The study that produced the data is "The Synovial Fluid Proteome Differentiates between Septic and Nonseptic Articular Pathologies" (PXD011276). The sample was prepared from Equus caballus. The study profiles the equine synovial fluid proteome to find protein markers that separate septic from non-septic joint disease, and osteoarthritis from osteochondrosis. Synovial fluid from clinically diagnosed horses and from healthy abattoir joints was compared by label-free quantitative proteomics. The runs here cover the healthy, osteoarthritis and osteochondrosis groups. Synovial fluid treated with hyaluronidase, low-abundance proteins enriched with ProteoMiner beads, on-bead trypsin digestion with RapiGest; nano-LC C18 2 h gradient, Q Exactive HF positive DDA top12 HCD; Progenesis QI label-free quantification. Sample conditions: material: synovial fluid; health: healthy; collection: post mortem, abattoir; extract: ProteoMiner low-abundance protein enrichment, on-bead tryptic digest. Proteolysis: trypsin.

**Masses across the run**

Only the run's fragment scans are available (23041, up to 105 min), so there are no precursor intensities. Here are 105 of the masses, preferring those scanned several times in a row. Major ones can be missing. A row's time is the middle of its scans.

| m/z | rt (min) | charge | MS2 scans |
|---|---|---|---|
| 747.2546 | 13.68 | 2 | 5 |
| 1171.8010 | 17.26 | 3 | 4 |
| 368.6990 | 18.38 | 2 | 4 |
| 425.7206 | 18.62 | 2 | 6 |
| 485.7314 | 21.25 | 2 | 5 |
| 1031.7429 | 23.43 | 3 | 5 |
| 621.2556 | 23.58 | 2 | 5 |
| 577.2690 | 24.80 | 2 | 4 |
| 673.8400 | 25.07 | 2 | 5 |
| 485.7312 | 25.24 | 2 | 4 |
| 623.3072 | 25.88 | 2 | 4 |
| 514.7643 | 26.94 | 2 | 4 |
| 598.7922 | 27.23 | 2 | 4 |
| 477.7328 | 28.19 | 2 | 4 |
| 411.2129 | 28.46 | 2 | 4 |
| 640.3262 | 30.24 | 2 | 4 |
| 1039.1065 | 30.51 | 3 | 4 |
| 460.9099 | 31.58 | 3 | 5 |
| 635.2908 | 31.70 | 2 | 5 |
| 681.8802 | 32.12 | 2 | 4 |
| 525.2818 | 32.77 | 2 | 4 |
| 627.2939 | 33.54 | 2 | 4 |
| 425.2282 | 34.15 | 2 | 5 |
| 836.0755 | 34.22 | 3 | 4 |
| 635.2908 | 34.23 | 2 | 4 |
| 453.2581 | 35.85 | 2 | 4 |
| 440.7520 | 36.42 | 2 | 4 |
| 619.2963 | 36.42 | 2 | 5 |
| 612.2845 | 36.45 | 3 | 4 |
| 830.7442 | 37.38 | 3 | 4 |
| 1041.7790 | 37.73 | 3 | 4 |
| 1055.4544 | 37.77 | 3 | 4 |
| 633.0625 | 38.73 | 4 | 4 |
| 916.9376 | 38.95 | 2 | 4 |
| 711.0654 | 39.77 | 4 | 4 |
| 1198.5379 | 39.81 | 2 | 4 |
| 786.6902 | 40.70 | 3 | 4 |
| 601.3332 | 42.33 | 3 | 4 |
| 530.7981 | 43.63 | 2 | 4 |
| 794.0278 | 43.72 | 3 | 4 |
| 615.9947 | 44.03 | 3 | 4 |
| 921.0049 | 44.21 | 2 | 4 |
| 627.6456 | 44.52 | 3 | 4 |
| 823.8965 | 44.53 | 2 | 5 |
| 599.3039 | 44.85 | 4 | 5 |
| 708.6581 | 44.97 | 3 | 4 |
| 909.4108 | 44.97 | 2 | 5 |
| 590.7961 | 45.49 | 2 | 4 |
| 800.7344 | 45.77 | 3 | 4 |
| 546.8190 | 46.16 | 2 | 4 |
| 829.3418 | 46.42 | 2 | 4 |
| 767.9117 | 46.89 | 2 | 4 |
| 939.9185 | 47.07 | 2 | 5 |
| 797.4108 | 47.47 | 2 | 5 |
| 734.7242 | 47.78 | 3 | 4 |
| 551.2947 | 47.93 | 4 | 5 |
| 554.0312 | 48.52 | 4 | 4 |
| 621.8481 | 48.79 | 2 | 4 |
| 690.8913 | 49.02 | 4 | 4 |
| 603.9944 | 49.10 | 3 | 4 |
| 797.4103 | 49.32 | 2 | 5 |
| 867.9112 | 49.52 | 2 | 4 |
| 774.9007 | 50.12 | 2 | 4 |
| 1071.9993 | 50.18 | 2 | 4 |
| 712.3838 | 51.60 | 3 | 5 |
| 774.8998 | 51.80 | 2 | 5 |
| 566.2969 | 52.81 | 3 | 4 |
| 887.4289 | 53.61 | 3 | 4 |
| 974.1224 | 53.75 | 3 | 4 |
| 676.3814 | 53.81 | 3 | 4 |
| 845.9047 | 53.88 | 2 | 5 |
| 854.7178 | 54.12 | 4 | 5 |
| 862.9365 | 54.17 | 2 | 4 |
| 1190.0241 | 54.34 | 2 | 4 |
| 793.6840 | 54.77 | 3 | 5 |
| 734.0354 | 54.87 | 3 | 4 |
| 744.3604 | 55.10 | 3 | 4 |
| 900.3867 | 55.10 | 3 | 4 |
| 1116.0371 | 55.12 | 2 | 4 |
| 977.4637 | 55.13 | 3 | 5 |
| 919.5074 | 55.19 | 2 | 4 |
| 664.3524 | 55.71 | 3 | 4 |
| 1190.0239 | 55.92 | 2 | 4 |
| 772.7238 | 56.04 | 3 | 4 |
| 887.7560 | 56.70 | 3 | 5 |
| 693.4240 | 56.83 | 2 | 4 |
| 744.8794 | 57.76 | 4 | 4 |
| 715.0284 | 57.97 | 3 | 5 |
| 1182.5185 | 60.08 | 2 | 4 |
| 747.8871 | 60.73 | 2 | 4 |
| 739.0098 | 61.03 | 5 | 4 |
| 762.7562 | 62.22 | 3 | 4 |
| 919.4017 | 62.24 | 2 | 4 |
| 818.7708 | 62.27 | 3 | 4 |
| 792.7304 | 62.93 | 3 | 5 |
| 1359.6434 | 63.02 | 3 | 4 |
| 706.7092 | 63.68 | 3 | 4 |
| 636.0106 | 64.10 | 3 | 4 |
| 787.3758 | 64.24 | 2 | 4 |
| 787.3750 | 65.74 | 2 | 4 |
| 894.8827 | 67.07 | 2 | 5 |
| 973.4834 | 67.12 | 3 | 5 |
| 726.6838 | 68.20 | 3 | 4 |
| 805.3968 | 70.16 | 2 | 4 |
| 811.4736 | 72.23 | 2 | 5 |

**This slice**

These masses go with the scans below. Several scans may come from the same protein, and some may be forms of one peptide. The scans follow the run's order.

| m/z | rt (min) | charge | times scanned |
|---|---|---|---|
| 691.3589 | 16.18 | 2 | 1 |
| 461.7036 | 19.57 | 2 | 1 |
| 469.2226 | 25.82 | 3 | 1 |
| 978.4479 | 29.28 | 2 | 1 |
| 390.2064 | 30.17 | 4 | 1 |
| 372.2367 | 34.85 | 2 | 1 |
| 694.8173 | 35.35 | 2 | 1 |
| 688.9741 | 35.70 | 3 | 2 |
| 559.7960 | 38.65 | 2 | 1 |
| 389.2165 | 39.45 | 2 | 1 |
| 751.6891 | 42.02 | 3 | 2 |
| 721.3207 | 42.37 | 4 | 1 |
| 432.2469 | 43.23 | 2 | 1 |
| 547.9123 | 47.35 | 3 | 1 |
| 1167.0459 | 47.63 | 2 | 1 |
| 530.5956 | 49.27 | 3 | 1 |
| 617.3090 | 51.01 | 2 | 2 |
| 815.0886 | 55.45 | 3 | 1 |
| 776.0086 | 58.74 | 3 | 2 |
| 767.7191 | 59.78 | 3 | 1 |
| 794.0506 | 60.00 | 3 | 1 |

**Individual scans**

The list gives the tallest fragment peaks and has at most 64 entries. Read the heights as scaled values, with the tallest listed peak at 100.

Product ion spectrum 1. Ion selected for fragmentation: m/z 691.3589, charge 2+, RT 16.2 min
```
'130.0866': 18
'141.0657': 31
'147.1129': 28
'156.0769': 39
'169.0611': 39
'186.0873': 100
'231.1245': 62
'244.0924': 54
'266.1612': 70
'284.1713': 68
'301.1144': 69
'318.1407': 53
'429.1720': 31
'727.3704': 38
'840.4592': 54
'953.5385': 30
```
Peak annotations:
147.1129	y1 +K
284.1713	y2 +H
727.3704	y6
840.4592	y7 +L
953.5385	y8 +I
186.0873	b2 +AN
301.1144	b3 +D
429.1720	b4 +Q
130.0866	y1-NH3
266.1612	y2-H2O
169.0611	b2-NH3
244.0924	int DQ
Interpretation: ANDQILAEDKHK
Match probability: 0.99
Source protein: Adenosine kinase (A0A9R1SKR4)

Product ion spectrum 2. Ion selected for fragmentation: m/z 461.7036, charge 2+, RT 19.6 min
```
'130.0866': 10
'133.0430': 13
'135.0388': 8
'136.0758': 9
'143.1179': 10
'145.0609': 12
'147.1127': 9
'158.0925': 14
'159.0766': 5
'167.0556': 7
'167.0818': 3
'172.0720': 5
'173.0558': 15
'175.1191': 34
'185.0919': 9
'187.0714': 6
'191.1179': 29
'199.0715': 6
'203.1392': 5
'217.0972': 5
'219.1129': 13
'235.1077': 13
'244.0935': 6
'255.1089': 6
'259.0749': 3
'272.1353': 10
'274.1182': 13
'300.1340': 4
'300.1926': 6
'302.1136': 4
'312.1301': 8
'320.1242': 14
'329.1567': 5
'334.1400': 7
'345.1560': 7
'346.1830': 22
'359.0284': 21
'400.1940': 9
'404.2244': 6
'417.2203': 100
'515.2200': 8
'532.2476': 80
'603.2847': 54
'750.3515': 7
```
Peak annotations:
175.1191	y1 +R
346.1830	y3 +GN
417.2203	y4 +A
532.2476	y5 +D
603.2847	y6 +A
750.3515	y7 +F
173.0558	b2 +GD
320.1242	b3 +F
158.0925	y1-NH3
272.1353	y2-NH3
329.1567	y3-NH3
400.1940	y4-NH3
515.2200	y5-NH3
302.1136	b3-H2O
145.0609	a2
159.0766	int AD-CO
172.0720	int GN
187.0714	int AD
191.1179	int FA-CO
219.1129	int FA
244.0935	int DAG
334.1400	int DFA
Interpretation: GDFADAGNR
Match probability: 0.99
Source protein: Fibrinogen alpha chain (FGA, A0A3Q2HTG2)

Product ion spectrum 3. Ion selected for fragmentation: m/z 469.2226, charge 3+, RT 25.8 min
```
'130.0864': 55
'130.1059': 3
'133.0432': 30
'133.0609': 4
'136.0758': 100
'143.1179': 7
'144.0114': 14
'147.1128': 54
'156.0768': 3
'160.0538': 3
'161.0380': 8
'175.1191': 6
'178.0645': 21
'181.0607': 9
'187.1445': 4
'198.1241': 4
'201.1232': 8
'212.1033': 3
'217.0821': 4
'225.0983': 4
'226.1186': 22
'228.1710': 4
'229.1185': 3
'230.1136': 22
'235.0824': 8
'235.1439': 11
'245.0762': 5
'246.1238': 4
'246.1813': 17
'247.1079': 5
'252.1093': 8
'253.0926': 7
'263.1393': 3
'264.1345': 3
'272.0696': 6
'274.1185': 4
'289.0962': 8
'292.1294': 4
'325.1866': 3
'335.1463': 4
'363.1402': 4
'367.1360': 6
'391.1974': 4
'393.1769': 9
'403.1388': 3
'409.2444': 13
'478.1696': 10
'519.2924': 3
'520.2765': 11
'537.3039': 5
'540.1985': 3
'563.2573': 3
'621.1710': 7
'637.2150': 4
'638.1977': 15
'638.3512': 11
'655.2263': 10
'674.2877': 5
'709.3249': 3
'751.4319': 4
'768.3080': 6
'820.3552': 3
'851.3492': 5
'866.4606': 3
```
Peak annotations:
147.1128	y1 +K
246.1813	y2 +V
409.2444	y3 +Y
537.3039	y4 +Q
638.3512	y5 +T
751.4319	y6 +L
866.4606	y7 +D
289.0962	b2 +C(cam)Q
403.1388	b3 +N
540.1985	b4 +H
655.2263	b5 +D
768.3080	b6 +L
130.0864	y1-NH3
228.1710	y2-H2O
519.2924	y4-H2O
520.2765	y4-NH3
272.0696	b2-NH3
637.2150	b5-H2O
638.1977	b5-NH3
851.3492	b7-H2O
133.0432	a1
201.1232	int DL-CO
212.1033	int TQ-H2O
225.0983	int HD-CO
229.1185	int DL
230.1136	int TQ
235.1439	int YV-CO
252.1093	int NH
253.0926	int HD
263.1393	int YV
264.1345	int QY-CO
292.1294	int QY
367.1360	int NHD
391.1974	int QYV
393.1769	int TQY
136.0758	Y immonium
Interpretation: C(cam)QNHDLTQYVK
Match probability: 0.99
Source protein: lysozyme (LYZ, F7CU94)

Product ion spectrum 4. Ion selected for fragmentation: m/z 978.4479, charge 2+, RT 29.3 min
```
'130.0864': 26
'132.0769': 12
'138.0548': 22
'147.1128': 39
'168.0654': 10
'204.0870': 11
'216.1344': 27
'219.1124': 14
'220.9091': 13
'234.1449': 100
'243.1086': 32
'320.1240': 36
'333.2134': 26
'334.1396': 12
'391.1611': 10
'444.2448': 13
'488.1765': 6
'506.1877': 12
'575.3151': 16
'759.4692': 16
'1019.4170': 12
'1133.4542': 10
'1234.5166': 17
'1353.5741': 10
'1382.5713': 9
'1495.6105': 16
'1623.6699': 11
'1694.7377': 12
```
Peak annotations:
147.1128	y1 +K
234.1449	y2 +S
333.2134	y3 +V
575.3151	y5 +NQ
320.1240	b3 +GDF
391.1611	b4 +A
506.1877	b5 +D
1019.4170	b10
1133.4542	b11 +N
1234.5166	b12 +T
1495.6105	b14 +FN
1623.6699	b15 +Q
130.0864	y1-NH3
216.1344	y2-H2O
444.2448	y4-NH3
488.1765	b5-H2O
219.1124	int FA
243.1086	int NQ
334.1396	int DFA
Interpretation: GDFADAGNRDNTFNQVSK
Match probability: 0.99
Source protein: Fibrinogen alpha chain (FGA, A0A3Q2HTG2)

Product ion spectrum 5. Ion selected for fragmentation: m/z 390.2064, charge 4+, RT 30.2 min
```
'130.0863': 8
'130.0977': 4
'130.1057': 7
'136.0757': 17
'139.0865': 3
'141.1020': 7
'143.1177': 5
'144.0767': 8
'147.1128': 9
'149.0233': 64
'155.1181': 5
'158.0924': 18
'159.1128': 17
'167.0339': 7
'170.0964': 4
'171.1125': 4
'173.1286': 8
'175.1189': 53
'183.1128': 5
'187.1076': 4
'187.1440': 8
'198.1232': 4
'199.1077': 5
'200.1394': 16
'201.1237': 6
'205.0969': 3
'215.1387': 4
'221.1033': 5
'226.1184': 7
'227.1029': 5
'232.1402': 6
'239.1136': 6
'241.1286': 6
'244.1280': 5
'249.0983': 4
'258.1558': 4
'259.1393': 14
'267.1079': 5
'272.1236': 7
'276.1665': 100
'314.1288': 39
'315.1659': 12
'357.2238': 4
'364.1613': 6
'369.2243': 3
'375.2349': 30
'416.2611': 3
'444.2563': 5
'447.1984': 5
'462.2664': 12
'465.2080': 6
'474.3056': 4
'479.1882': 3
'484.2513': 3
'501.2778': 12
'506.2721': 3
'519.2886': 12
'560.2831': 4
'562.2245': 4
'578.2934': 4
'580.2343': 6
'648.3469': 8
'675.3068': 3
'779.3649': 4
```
Peak annotations:
175.1189	y1 +R
276.1665	y2 +T
375.2349	y3 +V
462.2664	y4 +S
519.2886	y5 +G
200.1394	b2 +AK
315.1659	b3 +D
779.3649	b7
158.0924	y1-NH3
258.1558	y2-H2O
259.1393	y2-NH3
357.2238	y3-H2O
444.2563	y4-H2O
501.2778	y5-H2O
648.3469	y6-H2O
183.1128	b2-NH3
159.1128	int SV-CO
173.1286	int VT-CO
187.1076	int SV
187.1440	int TL-CO
199.1077	int PE-CO
201.1237	int VT
205.0969	int FG
215.1387	int TL
221.1033	int HT-H2O
227.1029	int PE
239.1136	int HT
244.1280	int KD
249.0983	int EH-H2O
267.1079	int EH
364.1613	int PEH
465.2080	int PEHT
479.1882	int DPEH
578.2934	int PEHTL
Interpretation: AKDPEHTLFGSVTR
Match probability: 0.99
Source protein: Complement C1s subcomponent (C1S, A0A9L0SXE9)

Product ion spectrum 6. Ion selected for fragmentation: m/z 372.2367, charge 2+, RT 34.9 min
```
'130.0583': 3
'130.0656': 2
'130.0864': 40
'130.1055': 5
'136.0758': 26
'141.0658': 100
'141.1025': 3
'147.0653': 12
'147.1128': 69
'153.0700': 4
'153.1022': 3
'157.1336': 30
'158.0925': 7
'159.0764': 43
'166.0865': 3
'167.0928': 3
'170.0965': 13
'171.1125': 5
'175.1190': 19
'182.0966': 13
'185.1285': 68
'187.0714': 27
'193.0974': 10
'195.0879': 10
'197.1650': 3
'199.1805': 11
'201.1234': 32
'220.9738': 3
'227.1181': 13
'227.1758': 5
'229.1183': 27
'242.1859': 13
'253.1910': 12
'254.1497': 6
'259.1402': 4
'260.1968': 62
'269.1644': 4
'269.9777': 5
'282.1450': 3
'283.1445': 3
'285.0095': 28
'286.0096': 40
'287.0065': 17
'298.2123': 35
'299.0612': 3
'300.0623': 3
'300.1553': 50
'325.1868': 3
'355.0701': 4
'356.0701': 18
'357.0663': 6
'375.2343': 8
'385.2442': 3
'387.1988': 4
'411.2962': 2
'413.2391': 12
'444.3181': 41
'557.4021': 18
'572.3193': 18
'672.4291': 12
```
Peak annotations:
147.1128	y1 +K
260.1968	y2 +L
444.3181	y4 +AL
557.4021	y5 +I
672.4291	y6 +D
187.0714	b2 +AD
300.1553	b3 +I
130.0864	y1-NH3
242.1859	y2-H2O
282.1450	b3-H2O
159.0764	a2
298.2123	int IAL
411.2962	int IALL
413.2391	int DIAL
Interpretation: ADIALLK
Match probability: 0.35
Other possibilities: ADIALIK - 0.35
These differ only by I and L, which have the same mass.
Source protein: Plasminogen (PLG, A0A9L0SQ87), if the peptide is right

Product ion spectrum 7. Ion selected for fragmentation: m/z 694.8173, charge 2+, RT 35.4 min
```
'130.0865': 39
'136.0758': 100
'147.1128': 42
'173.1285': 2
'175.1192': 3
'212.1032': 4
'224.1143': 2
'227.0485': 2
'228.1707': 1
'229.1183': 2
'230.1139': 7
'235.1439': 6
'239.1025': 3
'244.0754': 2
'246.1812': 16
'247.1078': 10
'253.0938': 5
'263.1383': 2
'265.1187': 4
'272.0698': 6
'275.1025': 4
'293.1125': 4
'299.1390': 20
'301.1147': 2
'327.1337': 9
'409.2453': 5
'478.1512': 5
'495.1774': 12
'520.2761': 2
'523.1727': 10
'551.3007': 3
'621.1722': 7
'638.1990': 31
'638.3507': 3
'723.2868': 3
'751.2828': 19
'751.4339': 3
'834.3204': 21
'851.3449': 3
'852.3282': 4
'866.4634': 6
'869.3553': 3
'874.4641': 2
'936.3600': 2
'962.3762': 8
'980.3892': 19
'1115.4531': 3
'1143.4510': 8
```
Peak annotations:
147.1128	y1 +K
246.1812	y2 +V
409.2453	y3 +Y
638.3507	y5 +TQ
751.4339	y6 +L
866.4634	y7 +D
272.0698	b2 +C(cam)Q(-nh3)
523.1727	b4 +NH
638.1990	b5 +D
751.2828	b6 +L
852.3282	b7 +T
980.3892	b8 +Q
1143.4510	b9 +Y
130.0865	y1-NH3
228.1707	y2-H2O
520.2761	y4-NH3
621.1722	b5-NH3
834.3204	b7-H2O
962.3762	b8-H2O
244.0754	a2
495.1774	a4
723.2868	a6
1115.4531	a9
212.1032	int TQ-H2O
229.1183	int DL
230.1139	int TQ
235.1439	int YV-CO
253.0938	int HD
263.1383	int YV
136.0758	Y immonium
Interpretation: C(cam)Q(-nh3)NHDLTQYVK
Match probability: 0.45
Other possibilities: C(cam)QN(-nh3)HDLTQYVK - 0.30
The fragments leave the site open.
Source protein: lysozyme (LYZ, F7CU94), if the peptide is right

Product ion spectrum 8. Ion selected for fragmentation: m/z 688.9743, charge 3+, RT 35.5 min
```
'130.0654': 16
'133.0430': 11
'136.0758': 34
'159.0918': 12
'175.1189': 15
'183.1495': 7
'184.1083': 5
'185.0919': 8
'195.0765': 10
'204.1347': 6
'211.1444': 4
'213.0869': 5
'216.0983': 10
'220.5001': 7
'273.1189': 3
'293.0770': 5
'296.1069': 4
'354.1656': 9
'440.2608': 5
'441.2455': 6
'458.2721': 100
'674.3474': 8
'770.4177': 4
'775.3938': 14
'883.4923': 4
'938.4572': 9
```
Peak annotations:
175.1189	y1 +R
458.2721	y4 +PSV
674.3474	y6 +TD
775.3938	y7 +T
938.4572	y8 +Y
440.2608	y4-H2O
441.2455	y4-NH3
195.0765	b2-NH3
184.1083	a2
185.0919	int PS
213.0869	int PD
133.0430	C(cam) immonium
136.0758	Y immonium
159.0918	W immonium
Interpretation: NPDGDKGPWC(cam)YTTDPSVR
Match probability: 0.90
Source protein: Plasminogen (PLG, A0A9L0SQ87)

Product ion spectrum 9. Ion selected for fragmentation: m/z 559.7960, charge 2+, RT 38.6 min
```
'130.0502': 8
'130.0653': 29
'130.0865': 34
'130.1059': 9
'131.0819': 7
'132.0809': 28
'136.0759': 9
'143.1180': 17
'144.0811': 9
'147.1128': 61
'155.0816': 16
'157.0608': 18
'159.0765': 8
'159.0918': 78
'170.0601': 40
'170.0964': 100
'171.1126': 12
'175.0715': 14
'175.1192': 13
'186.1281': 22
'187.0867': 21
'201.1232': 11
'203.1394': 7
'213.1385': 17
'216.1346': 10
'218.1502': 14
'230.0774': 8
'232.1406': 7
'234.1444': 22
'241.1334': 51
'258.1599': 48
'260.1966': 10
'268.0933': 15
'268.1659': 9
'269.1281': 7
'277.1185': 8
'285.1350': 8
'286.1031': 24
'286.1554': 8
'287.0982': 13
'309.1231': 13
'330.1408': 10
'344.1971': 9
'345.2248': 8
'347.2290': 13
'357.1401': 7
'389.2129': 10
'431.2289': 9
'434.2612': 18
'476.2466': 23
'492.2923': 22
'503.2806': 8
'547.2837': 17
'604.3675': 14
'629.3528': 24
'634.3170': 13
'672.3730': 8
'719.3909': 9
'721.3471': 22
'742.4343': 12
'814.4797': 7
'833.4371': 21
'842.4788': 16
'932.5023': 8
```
Peak annotations:
147.1128	y1 +K
260.1966	y2 +L
347.2290	y3 +S
434.2612	y4 +S
604.3675	y6 +GL
719.3909	y7 +D
833.4371	y8 +N
932.5023	y9 +V
286.1554	b2 +WV
130.0865	y1-NH3
258.1599	a2
287.0982	int NDG
159.0918	W immonium
Interpretation: WVNDGLSSLK
Match probability: 0.99
Source protein: Apolipoprotein C-III (APOC3, P0DN28)

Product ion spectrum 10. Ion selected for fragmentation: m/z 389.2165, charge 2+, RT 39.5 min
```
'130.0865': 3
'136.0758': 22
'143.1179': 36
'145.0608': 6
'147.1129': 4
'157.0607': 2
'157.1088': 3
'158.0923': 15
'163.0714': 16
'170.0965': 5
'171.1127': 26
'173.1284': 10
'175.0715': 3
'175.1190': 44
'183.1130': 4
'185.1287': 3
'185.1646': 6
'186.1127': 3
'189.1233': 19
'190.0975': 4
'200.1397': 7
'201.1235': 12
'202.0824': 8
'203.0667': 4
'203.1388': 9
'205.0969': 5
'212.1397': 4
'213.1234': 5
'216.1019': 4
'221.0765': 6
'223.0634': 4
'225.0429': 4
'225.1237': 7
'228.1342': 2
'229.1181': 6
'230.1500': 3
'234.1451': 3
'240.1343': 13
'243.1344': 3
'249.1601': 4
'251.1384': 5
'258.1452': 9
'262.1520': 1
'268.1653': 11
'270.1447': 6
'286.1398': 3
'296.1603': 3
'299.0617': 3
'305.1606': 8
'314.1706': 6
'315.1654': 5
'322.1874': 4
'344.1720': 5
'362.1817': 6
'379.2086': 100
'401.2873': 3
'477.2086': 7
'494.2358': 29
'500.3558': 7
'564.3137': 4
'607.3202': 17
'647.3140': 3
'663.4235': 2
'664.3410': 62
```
Peak annotations:
175.1190	y1 +R
322.1874	y2 +F
379.2086	y3 +G
494.2358	y4 +D
607.3202	y5 +L
664.3410	y6 +G
171.1127	b2 +LG
157.1088	y1-H2O
158.0923	y1-NH3
305.1606	y2-NH3
362.1817	y3-NH3
477.2086	y4-NH3
647.3140	y6-NH3
143.1179	a2
201.1235	int LD-CO
205.0969	int GF
229.1181	int LD
286.1398	int GLD
Interpretation: LGLDGFR
Match probability: 0.99
Source protein: lysozyme (LYZ, F7CU94)

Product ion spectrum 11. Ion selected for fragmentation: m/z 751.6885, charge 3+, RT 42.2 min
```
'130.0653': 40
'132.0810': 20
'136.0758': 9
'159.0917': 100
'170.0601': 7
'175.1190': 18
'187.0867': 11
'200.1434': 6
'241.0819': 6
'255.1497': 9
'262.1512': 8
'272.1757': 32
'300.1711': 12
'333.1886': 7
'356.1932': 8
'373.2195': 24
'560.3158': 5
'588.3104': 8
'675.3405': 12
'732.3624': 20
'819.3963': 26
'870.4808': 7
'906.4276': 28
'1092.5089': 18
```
Peak annotations:
175.1190	y1 +R
373.2195	y3 +PT
588.3104	y5 +SQ
675.3405	y6 +S
732.3624	y7 +G
819.3963	y8 +S
906.4276	y9 +S
1092.5089	y10 +W
300.1711	b2 +WI
356.1932	y3-NH3
272.1757	a2
159.0917	W immonium
Interpretation: WIAGSSGTGSGSIWSSGSSQPTR
Match probability: 0.90
Source protein: Fibrinogen alpha chain (FGA, A0A3Q2HTG2)

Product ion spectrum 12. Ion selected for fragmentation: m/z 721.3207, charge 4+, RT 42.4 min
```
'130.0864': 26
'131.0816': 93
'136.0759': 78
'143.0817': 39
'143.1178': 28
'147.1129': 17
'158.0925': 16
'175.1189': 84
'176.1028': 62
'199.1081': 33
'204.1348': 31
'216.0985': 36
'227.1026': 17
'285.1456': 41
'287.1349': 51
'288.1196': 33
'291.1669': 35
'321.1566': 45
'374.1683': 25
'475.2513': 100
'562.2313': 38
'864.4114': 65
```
Peak annotations:
147.1129	y1 +K
204.1348	y2 +G
291.1669	y3 +S
475.2513	y5 +PS
864.4114	y8 +PEY
287.1349	b2 +(cam)-TQ
374.1683	b3 +S
562.2313	b5 +MG
130.0864	y1-NH3
131.0816	a1
199.1081	int PE-CO
216.0985	int QS
227.1026	int PE
136.0759	Y immonium
Interpretation: (cam)-TQSMGLGSDGFTDSHHFGVPEYPSSGK
Match probability: 0.40
Source protein: Fibrinogen alpha chain (FGA, A0A3Q2HTG2), if the peptide is right

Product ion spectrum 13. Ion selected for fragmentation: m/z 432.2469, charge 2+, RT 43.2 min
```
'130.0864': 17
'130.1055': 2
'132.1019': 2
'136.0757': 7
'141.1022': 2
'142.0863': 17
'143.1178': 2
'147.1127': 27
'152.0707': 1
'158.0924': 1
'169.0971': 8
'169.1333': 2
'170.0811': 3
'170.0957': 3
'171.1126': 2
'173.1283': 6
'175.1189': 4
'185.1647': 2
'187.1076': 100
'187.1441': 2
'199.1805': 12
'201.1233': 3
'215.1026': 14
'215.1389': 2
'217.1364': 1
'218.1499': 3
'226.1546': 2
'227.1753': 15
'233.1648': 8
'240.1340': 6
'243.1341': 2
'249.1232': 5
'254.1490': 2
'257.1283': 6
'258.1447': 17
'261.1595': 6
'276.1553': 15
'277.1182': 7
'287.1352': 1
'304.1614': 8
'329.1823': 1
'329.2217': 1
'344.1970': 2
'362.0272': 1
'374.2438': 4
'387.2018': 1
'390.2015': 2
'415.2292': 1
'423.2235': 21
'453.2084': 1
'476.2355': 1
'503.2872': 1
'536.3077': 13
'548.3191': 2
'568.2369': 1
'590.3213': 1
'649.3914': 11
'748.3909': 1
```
Peak annotations:
147.1127	y1 +K
276.1553	y2 +E
423.2235	y3 +F
536.3077	y4 +L
649.3914	y5 +I
215.1026	b2 +DV
130.0864	y1-NH3
258.1447	y2-H2O
187.1076	a2
199.1805	int IL-CO
227.1753	int IL
233.1648	int LF-CO
249.1232	int FE-CO
261.1595	int LF
277.1182	int FE
374.2438	int ILF
390.2015	int LFE
503.2872	int ILFE
Interpretation: DVILFEK
Match probability: 0.99
Source protein: Plasminogen (PLG, A0A9L0SQ87)

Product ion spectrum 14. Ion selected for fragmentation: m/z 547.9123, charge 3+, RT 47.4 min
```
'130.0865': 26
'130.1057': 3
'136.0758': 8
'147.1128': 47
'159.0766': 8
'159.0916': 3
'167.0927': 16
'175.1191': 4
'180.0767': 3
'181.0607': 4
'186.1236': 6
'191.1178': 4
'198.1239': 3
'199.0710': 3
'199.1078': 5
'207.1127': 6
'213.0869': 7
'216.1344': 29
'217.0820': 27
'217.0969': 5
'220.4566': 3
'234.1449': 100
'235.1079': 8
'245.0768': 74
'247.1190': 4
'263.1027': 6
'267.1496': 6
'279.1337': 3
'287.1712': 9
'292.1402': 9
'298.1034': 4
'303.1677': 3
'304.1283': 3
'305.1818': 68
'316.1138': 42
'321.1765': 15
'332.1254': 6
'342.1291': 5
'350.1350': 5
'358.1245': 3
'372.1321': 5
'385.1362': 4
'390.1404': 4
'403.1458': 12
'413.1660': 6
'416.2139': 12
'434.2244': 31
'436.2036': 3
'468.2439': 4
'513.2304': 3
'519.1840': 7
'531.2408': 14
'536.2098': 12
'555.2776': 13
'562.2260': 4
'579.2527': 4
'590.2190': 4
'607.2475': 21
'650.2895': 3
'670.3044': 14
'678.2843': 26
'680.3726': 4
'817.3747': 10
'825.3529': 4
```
Peak annotations:
147.1128	y1 +K
234.1449	y2 +S
321.1765	y3 +S
468.2439	y4 +F
555.2776	y5 +S
670.3044	y6 +D
817.3747	y7 +F
292.1402	b2 +(cam)-HP
536.2098	b4 +DE
607.2475	b5 +A
304.1283	b5++
678.2843	b6 +A
825.3529	b7 +F
130.0865	y1-NH3
216.1344	y2-H2O
303.1677	y3-H2O
167.0927	a1
579.2527	a5
650.2895	a6
207.1127	int SF-CO
213.0869	int PD
217.0820	int DE-CO
217.0969	int SF-H2O
235.1079	int SF
245.0768	int DE
263.1027	int FD
298.1034	int DEA-H2O
316.1138	int DEA
332.1254	int FDS-H2O
342.1291	int PDE
350.1350	int FDS
413.1660	int PDEA
Interpretation: (cam)-HPDEAAFFDSFSSK
Match probability: 0.60
Other possibilities: H(cam)PDEAAFFDSFSSK - 0.15
The fragments leave the site open.
Source protein: Fibrinogen alpha chain (FGA, A0A3Q2HTG2), if the peptide is right

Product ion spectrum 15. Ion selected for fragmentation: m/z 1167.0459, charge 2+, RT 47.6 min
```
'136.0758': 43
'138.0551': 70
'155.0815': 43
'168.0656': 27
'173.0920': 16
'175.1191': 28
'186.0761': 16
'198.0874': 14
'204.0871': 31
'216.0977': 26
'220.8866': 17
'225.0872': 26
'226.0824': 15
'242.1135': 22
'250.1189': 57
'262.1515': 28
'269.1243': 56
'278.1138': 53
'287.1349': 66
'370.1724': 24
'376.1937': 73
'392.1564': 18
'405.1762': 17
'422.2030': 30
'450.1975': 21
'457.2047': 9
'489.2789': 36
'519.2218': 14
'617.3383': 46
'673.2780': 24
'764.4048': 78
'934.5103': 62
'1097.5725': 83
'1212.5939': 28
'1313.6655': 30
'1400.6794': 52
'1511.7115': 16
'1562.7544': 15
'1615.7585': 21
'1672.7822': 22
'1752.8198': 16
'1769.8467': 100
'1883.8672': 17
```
Peak annotations:
175.1191	y1 +R
262.1515	y2 +S
376.1937	y3 +N
489.2789	y4 +I
617.3383	y5 +Q
764.4048	y6 +F
934.5103	y8 +GI
1097.5725	y9 +Y
1212.5939	y10 +D
1400.6794	y12 +ST
1615.7585	y14 +SQ
1672.7822	y15 +G
1769.8467	y16 +P
173.0920	b2 +AT
287.1349	b3 +N
450.1975	b4 +Y
1511.7115	y13-NH3
1752.8198	y16-NH3
155.0815	b2-H2O
269.1243	b3-H2O
422.2030	a4
198.0874	int TN-H2O
216.0977	int TN
242.1135	int PGS
250.1189	int NY-CO
278.1138	int NY
370.1724	int PGSQ
392.1564	int NYN
457.2047	int PGSQS
136.0758	Y immonium
Interpretation: ATNYNPGSQSTDYGIFQINSR
Match probability: 0.99
Source protein: lysozyme (LYZ, F7CU94)

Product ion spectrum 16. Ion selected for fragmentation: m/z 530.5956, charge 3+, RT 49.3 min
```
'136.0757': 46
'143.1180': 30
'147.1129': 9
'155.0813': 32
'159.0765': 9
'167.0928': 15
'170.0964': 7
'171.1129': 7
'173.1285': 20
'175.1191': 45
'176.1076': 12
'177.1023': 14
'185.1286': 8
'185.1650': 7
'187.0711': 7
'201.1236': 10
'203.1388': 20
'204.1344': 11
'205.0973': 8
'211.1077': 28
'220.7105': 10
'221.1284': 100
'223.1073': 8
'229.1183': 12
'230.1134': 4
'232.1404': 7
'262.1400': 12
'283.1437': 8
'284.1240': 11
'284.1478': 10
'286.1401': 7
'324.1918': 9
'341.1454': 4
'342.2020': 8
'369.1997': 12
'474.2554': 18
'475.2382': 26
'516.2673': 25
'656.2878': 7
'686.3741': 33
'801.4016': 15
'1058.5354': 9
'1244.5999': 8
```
Peak annotations:
175.1191	y1 +R
369.1997	y2 +H(cam)
516.2673	y3 +F
686.3741	y5 +GL
801.4016	y6 +D
1058.5354	y9 +GSL
1244.5999	y11 +GE
221.1284	a2
284.1240	int PGE
286.1401	int LDG
341.1454	int PGEG
Interpretation: TFPGEGSLDGLFH(cam)R
Match probability: 0.75
Source protein: Fibrinogen alpha chain (FGA, A0A3Q2HTG2), if the peptide is right

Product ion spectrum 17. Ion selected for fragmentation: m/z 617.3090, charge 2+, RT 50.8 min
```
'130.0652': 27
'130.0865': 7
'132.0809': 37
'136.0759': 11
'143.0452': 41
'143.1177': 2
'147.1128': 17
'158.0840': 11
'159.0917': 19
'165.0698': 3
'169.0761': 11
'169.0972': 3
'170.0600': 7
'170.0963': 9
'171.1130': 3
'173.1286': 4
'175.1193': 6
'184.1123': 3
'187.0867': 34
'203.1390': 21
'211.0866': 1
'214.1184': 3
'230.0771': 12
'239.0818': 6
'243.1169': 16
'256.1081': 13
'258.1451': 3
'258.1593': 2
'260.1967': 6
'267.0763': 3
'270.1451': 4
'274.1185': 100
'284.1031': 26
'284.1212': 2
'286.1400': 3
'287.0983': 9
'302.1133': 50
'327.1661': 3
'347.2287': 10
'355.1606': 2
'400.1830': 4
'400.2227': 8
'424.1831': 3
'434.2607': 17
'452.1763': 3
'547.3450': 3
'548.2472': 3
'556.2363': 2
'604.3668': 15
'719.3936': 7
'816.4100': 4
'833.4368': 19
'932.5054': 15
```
Relative to scan 9, the neutral mass is about 115.03 Da heavier. The peaks in common include that scan's y1, y2, y3, y4, y6, y7, y8 and y9.
Peak annotations:
147.1128	y1 +K
260.1967	y2 +L
347.2287	y3 +S
434.2607	y4 +S
547.3450	y5 +L
604.3668	y6 +G
719.3936	y7 +D
833.4368	y8 +N
932.5054	y9 +V
302.1133	b2 +DW
130.0865	y1-NH3
816.4100	y8-NH3
284.1031	b2-H2O
274.1185	a2
143.1177	int GL-CO
171.1130	int GL
214.1184	int VN
230.0771	int ND
258.1451	int GLS
286.1400	int DGL
287.0983	int NDG
400.1830	int NDGL
159.0917	W immonium
Interpretation: DWVNDGLSSLK
Match probability: 0.99
Source protein: Apolipoprotein C-III (APOC3, P0DN28)

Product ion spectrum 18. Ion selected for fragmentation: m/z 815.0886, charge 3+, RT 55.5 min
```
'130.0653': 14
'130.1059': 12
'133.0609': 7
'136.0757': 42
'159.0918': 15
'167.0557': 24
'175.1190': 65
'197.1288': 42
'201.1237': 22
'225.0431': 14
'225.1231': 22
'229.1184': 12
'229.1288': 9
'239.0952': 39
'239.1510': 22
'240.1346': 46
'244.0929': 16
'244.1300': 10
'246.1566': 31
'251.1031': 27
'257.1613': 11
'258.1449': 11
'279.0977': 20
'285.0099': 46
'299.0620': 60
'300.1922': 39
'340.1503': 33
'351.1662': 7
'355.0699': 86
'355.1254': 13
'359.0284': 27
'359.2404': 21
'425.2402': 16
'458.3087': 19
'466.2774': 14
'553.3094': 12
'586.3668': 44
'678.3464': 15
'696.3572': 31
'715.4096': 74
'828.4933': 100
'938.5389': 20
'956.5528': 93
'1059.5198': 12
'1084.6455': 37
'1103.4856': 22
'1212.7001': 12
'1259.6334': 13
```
Peak annotations:
175.1190	y1 +R
246.1566	y2 +A
359.2404	y3 +I
458.3087	y4 +V
586.3668	y5 +Q
715.4096	y6 +E
828.4933	y7 +L
956.5528	y8 +Q
1084.6455	y9 +K
1212.7001	y10 +Q
225.1231	b2 +(pyro)-QI
340.1503	b3 +D
696.3572	b6 +LKD
1103.4856	b9 +YED
229.1288	y2-NH3
938.5389	y8-H2O
678.3464	b6-H2O
197.1288	a2
201.1237	int ID-CO
229.1184	int ID
244.0929	int DQ
244.1300	int KD
251.1031	int DY-CO
257.1613	int QK
279.0977	int DY
136.0757	Y immonium
Interpretation: (pyro)-QIDLKDYEDQQKQLEQVIAR
Match probability: 0.99
Source protein: Fibrinogen alpha chain (FGA, A0A3Q2HTG2)

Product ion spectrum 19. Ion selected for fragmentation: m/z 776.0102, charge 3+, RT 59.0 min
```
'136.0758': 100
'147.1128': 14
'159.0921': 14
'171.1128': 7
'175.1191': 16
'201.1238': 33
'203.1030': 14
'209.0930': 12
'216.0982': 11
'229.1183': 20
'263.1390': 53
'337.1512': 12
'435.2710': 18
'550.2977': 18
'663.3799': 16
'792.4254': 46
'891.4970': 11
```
Peak annotations:
175.1191	y1 +R
435.2710	y3 +LF
550.2977	y4 +D
663.3799	y5 +L
792.4254	y6 +E
891.4970	y7 +V
229.1183	b2 +EV
201.1238	a2
171.1128	int AV
Interpretation: EVVNSEDGSDC(cam)GDAVELDLFR
Match probability: 0.90
Source protein: Fibrinogen alpha chain (FGA, A0A3Q2HTG2)

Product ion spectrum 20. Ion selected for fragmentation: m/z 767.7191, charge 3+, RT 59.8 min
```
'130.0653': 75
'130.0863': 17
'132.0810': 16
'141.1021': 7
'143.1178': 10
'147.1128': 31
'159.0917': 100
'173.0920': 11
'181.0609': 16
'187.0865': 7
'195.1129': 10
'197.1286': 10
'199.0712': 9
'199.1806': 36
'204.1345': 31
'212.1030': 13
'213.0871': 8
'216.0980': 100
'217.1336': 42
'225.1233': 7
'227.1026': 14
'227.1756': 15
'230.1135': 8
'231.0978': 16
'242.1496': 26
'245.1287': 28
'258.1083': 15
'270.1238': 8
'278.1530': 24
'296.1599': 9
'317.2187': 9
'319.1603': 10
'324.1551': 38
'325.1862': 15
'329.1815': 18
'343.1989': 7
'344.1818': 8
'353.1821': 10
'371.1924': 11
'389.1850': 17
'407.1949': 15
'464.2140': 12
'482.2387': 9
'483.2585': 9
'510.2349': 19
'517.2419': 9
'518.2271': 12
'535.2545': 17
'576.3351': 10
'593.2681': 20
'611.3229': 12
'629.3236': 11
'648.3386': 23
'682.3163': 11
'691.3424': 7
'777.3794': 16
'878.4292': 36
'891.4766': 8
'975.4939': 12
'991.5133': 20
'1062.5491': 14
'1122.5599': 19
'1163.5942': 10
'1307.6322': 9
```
Peak annotations:
147.1128	y1 +K
278.1530	y2 +M
407.1949	y3 +Q(deam)
535.2545	y4 +Q
648.3386	y5 +I
777.3794	y6 +E
878.4292	y7 +T
991.5133	y8 +L
1062.5491	y9 +A
1163.5942	y10 +T
216.0980	b2 +SQ
329.1815	b3 +L
629.3236	b6 +QTA
130.0863	y1-NH3
389.1850	y3-H2O
517.2419	y4-H2O
518.2271	y4-NH3
199.0712	b2-NH3
173.0920	int TA
195.1129	int PP
212.1030	int QT-H2O
213.0871	int TE-H2O
227.1026	int PE
230.1135	int QT
231.0978	int TE
242.1496	int QL
258.1083	int QQ(deam)
324.1551	int PPE
325.1862	int LQT-H2O
343.1989	int LQT
344.1818	int LTE
353.1821	int EIQ-H2O
371.1924	int EIQ
510.2349	int PPEW
682.3163	int PPEWTA
159.0917	W immonium
Interpretation: SQLQTAPPEWTALTEIQQ(deam)MK
Match probability: 0.98
Source protein: Fibrinogen alpha chain (FGA, A0A3Q2HTG2)

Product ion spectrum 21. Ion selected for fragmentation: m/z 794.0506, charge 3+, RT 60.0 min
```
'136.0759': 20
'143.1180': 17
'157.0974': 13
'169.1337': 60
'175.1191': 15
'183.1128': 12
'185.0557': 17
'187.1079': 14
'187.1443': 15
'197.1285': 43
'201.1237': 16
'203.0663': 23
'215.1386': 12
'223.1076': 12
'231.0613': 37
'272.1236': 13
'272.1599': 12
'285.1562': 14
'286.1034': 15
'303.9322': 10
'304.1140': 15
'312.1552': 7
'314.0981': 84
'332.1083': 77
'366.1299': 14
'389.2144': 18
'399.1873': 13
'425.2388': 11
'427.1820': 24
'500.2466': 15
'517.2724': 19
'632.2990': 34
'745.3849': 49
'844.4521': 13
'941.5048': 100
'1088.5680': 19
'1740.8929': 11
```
Peak annotations:
389.2144	y3 +NQK
517.2724	y4 +Q
632.2990	y5 +D
745.3849	y6 +L
844.4521	y7 +V
941.5048	y8 +P
1088.5680	y9 +F
231.0613	b2 +DD
332.1083	b3 +T
500.2466	y4-NH3
314.0981	b3-H2O
427.1820	b4-H2O
203.0663	a2
304.1140	a3
169.1337	int PV-CO
183.1128	int VT-H2O
187.1443	int TI-CO
197.1285	int PV
201.1237	int VT
215.1386	int TI
272.1599	int VTA
425.2388	int PVLD
Interpretation: DDTIMATGSEVTAFPVLDQNQK
Match probability: 0.90
Source protein: Adenosine kinase (A0A9R1SKR4)

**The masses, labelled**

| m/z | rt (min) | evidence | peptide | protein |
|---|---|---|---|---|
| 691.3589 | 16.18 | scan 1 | ANDQILAEDKHK | Adenosine kinase (A0A9R1SKR4) |
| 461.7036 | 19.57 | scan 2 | GDFADAGNR | FGA |
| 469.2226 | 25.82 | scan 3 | C(cam)QNHDLTQYVK | LYZ |
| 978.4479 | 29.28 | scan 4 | GDFADAGNRDNTFNQVSK | FGA |
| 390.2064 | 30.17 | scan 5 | AKDPEHTLFGSVTR | C1S |
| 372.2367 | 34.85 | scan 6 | ADIALLK (only a guess) | PLG, if the peptide is right |
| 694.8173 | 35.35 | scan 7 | C(cam)Q(-nh3)NHDLTQYVK (only a guess) | LYZ, if the peptide is right |
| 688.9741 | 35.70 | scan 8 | NPDGDKGPWC(cam)YTTDPSVR | PLG |
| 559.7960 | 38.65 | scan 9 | WVNDGLSSLK | APOC3 |
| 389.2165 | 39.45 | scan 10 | LGLDGFR | LYZ |
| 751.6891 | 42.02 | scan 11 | WIAGSSGTGSGSIWSSGSSQPTR | FGA |
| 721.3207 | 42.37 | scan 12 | (cam)-TQSMGLGSDGFTDSHHFGVPEYPSSGK (only a guess) | FGA, if the peptide is right |
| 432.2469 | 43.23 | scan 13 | DVILFEK | PLG |
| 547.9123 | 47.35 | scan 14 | (cam)-HPDEAAFFDSFSSK (uncertain) | FGA, if the peptide is right |
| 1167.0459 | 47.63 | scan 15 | ATNYNPGSQSTDYGIFQINSR | LYZ |
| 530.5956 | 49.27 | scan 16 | TFPGEGSLDGLFH(cam)R (uncertain) | FGA, if the peptide is right |
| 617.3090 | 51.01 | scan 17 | DWVNDGLSSLK | APOC3 |
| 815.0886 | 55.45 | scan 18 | (pyro)-QIDLKDYEDQQKQLEQVIAR | FGA |
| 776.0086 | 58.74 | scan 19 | EVVNSEDGSDC(cam)GDAVELDLFR | FGA |
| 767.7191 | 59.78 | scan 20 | SQLQTAPPEWTALTEIQQ(deam)MK | FGA |
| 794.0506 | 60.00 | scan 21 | DDTIMATGSEVTAFPVLDQNQK | Adenosine kinase (A0A9R1SKR4) |

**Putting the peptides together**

- Scans 1 and 21: 2 peptides of Adenosine kinase (A0A9R1SKR4). These scans cover residues 35-46 and 269-290 of its 345 residues.
- Scans 2, 4, 11, 18, 19 and 20: 6 peptides of Fibrinogen alpha chain (FGA, A0A3Q2HTG2). These scans cover residues 112-129, 188-207, 236-255, 476-498 and 587-607 of its 733 residues. Scans 12, 14 and 16 may belong here too.
- Scans 3, 10 and 15: 3 peptides of lysozyme (LYZ, F7CU94). These scans cover residues 33-39, 60-80 and 134-144 of its 148 residues. Scan 7 may belong here too.
- Scans 8 and 13: 2 peptides of Plasminogen (PLG, A0A9L0SQ87). These scans cover residues 157-163 and 495-512 of its 878 residues. Scan 6 may belong here too.
- Scans 9 and 17: 2 peptides of Apolipoprotein C-III (APOC3, P0DN28). These scans cover residues 59-69 of its 97 residues.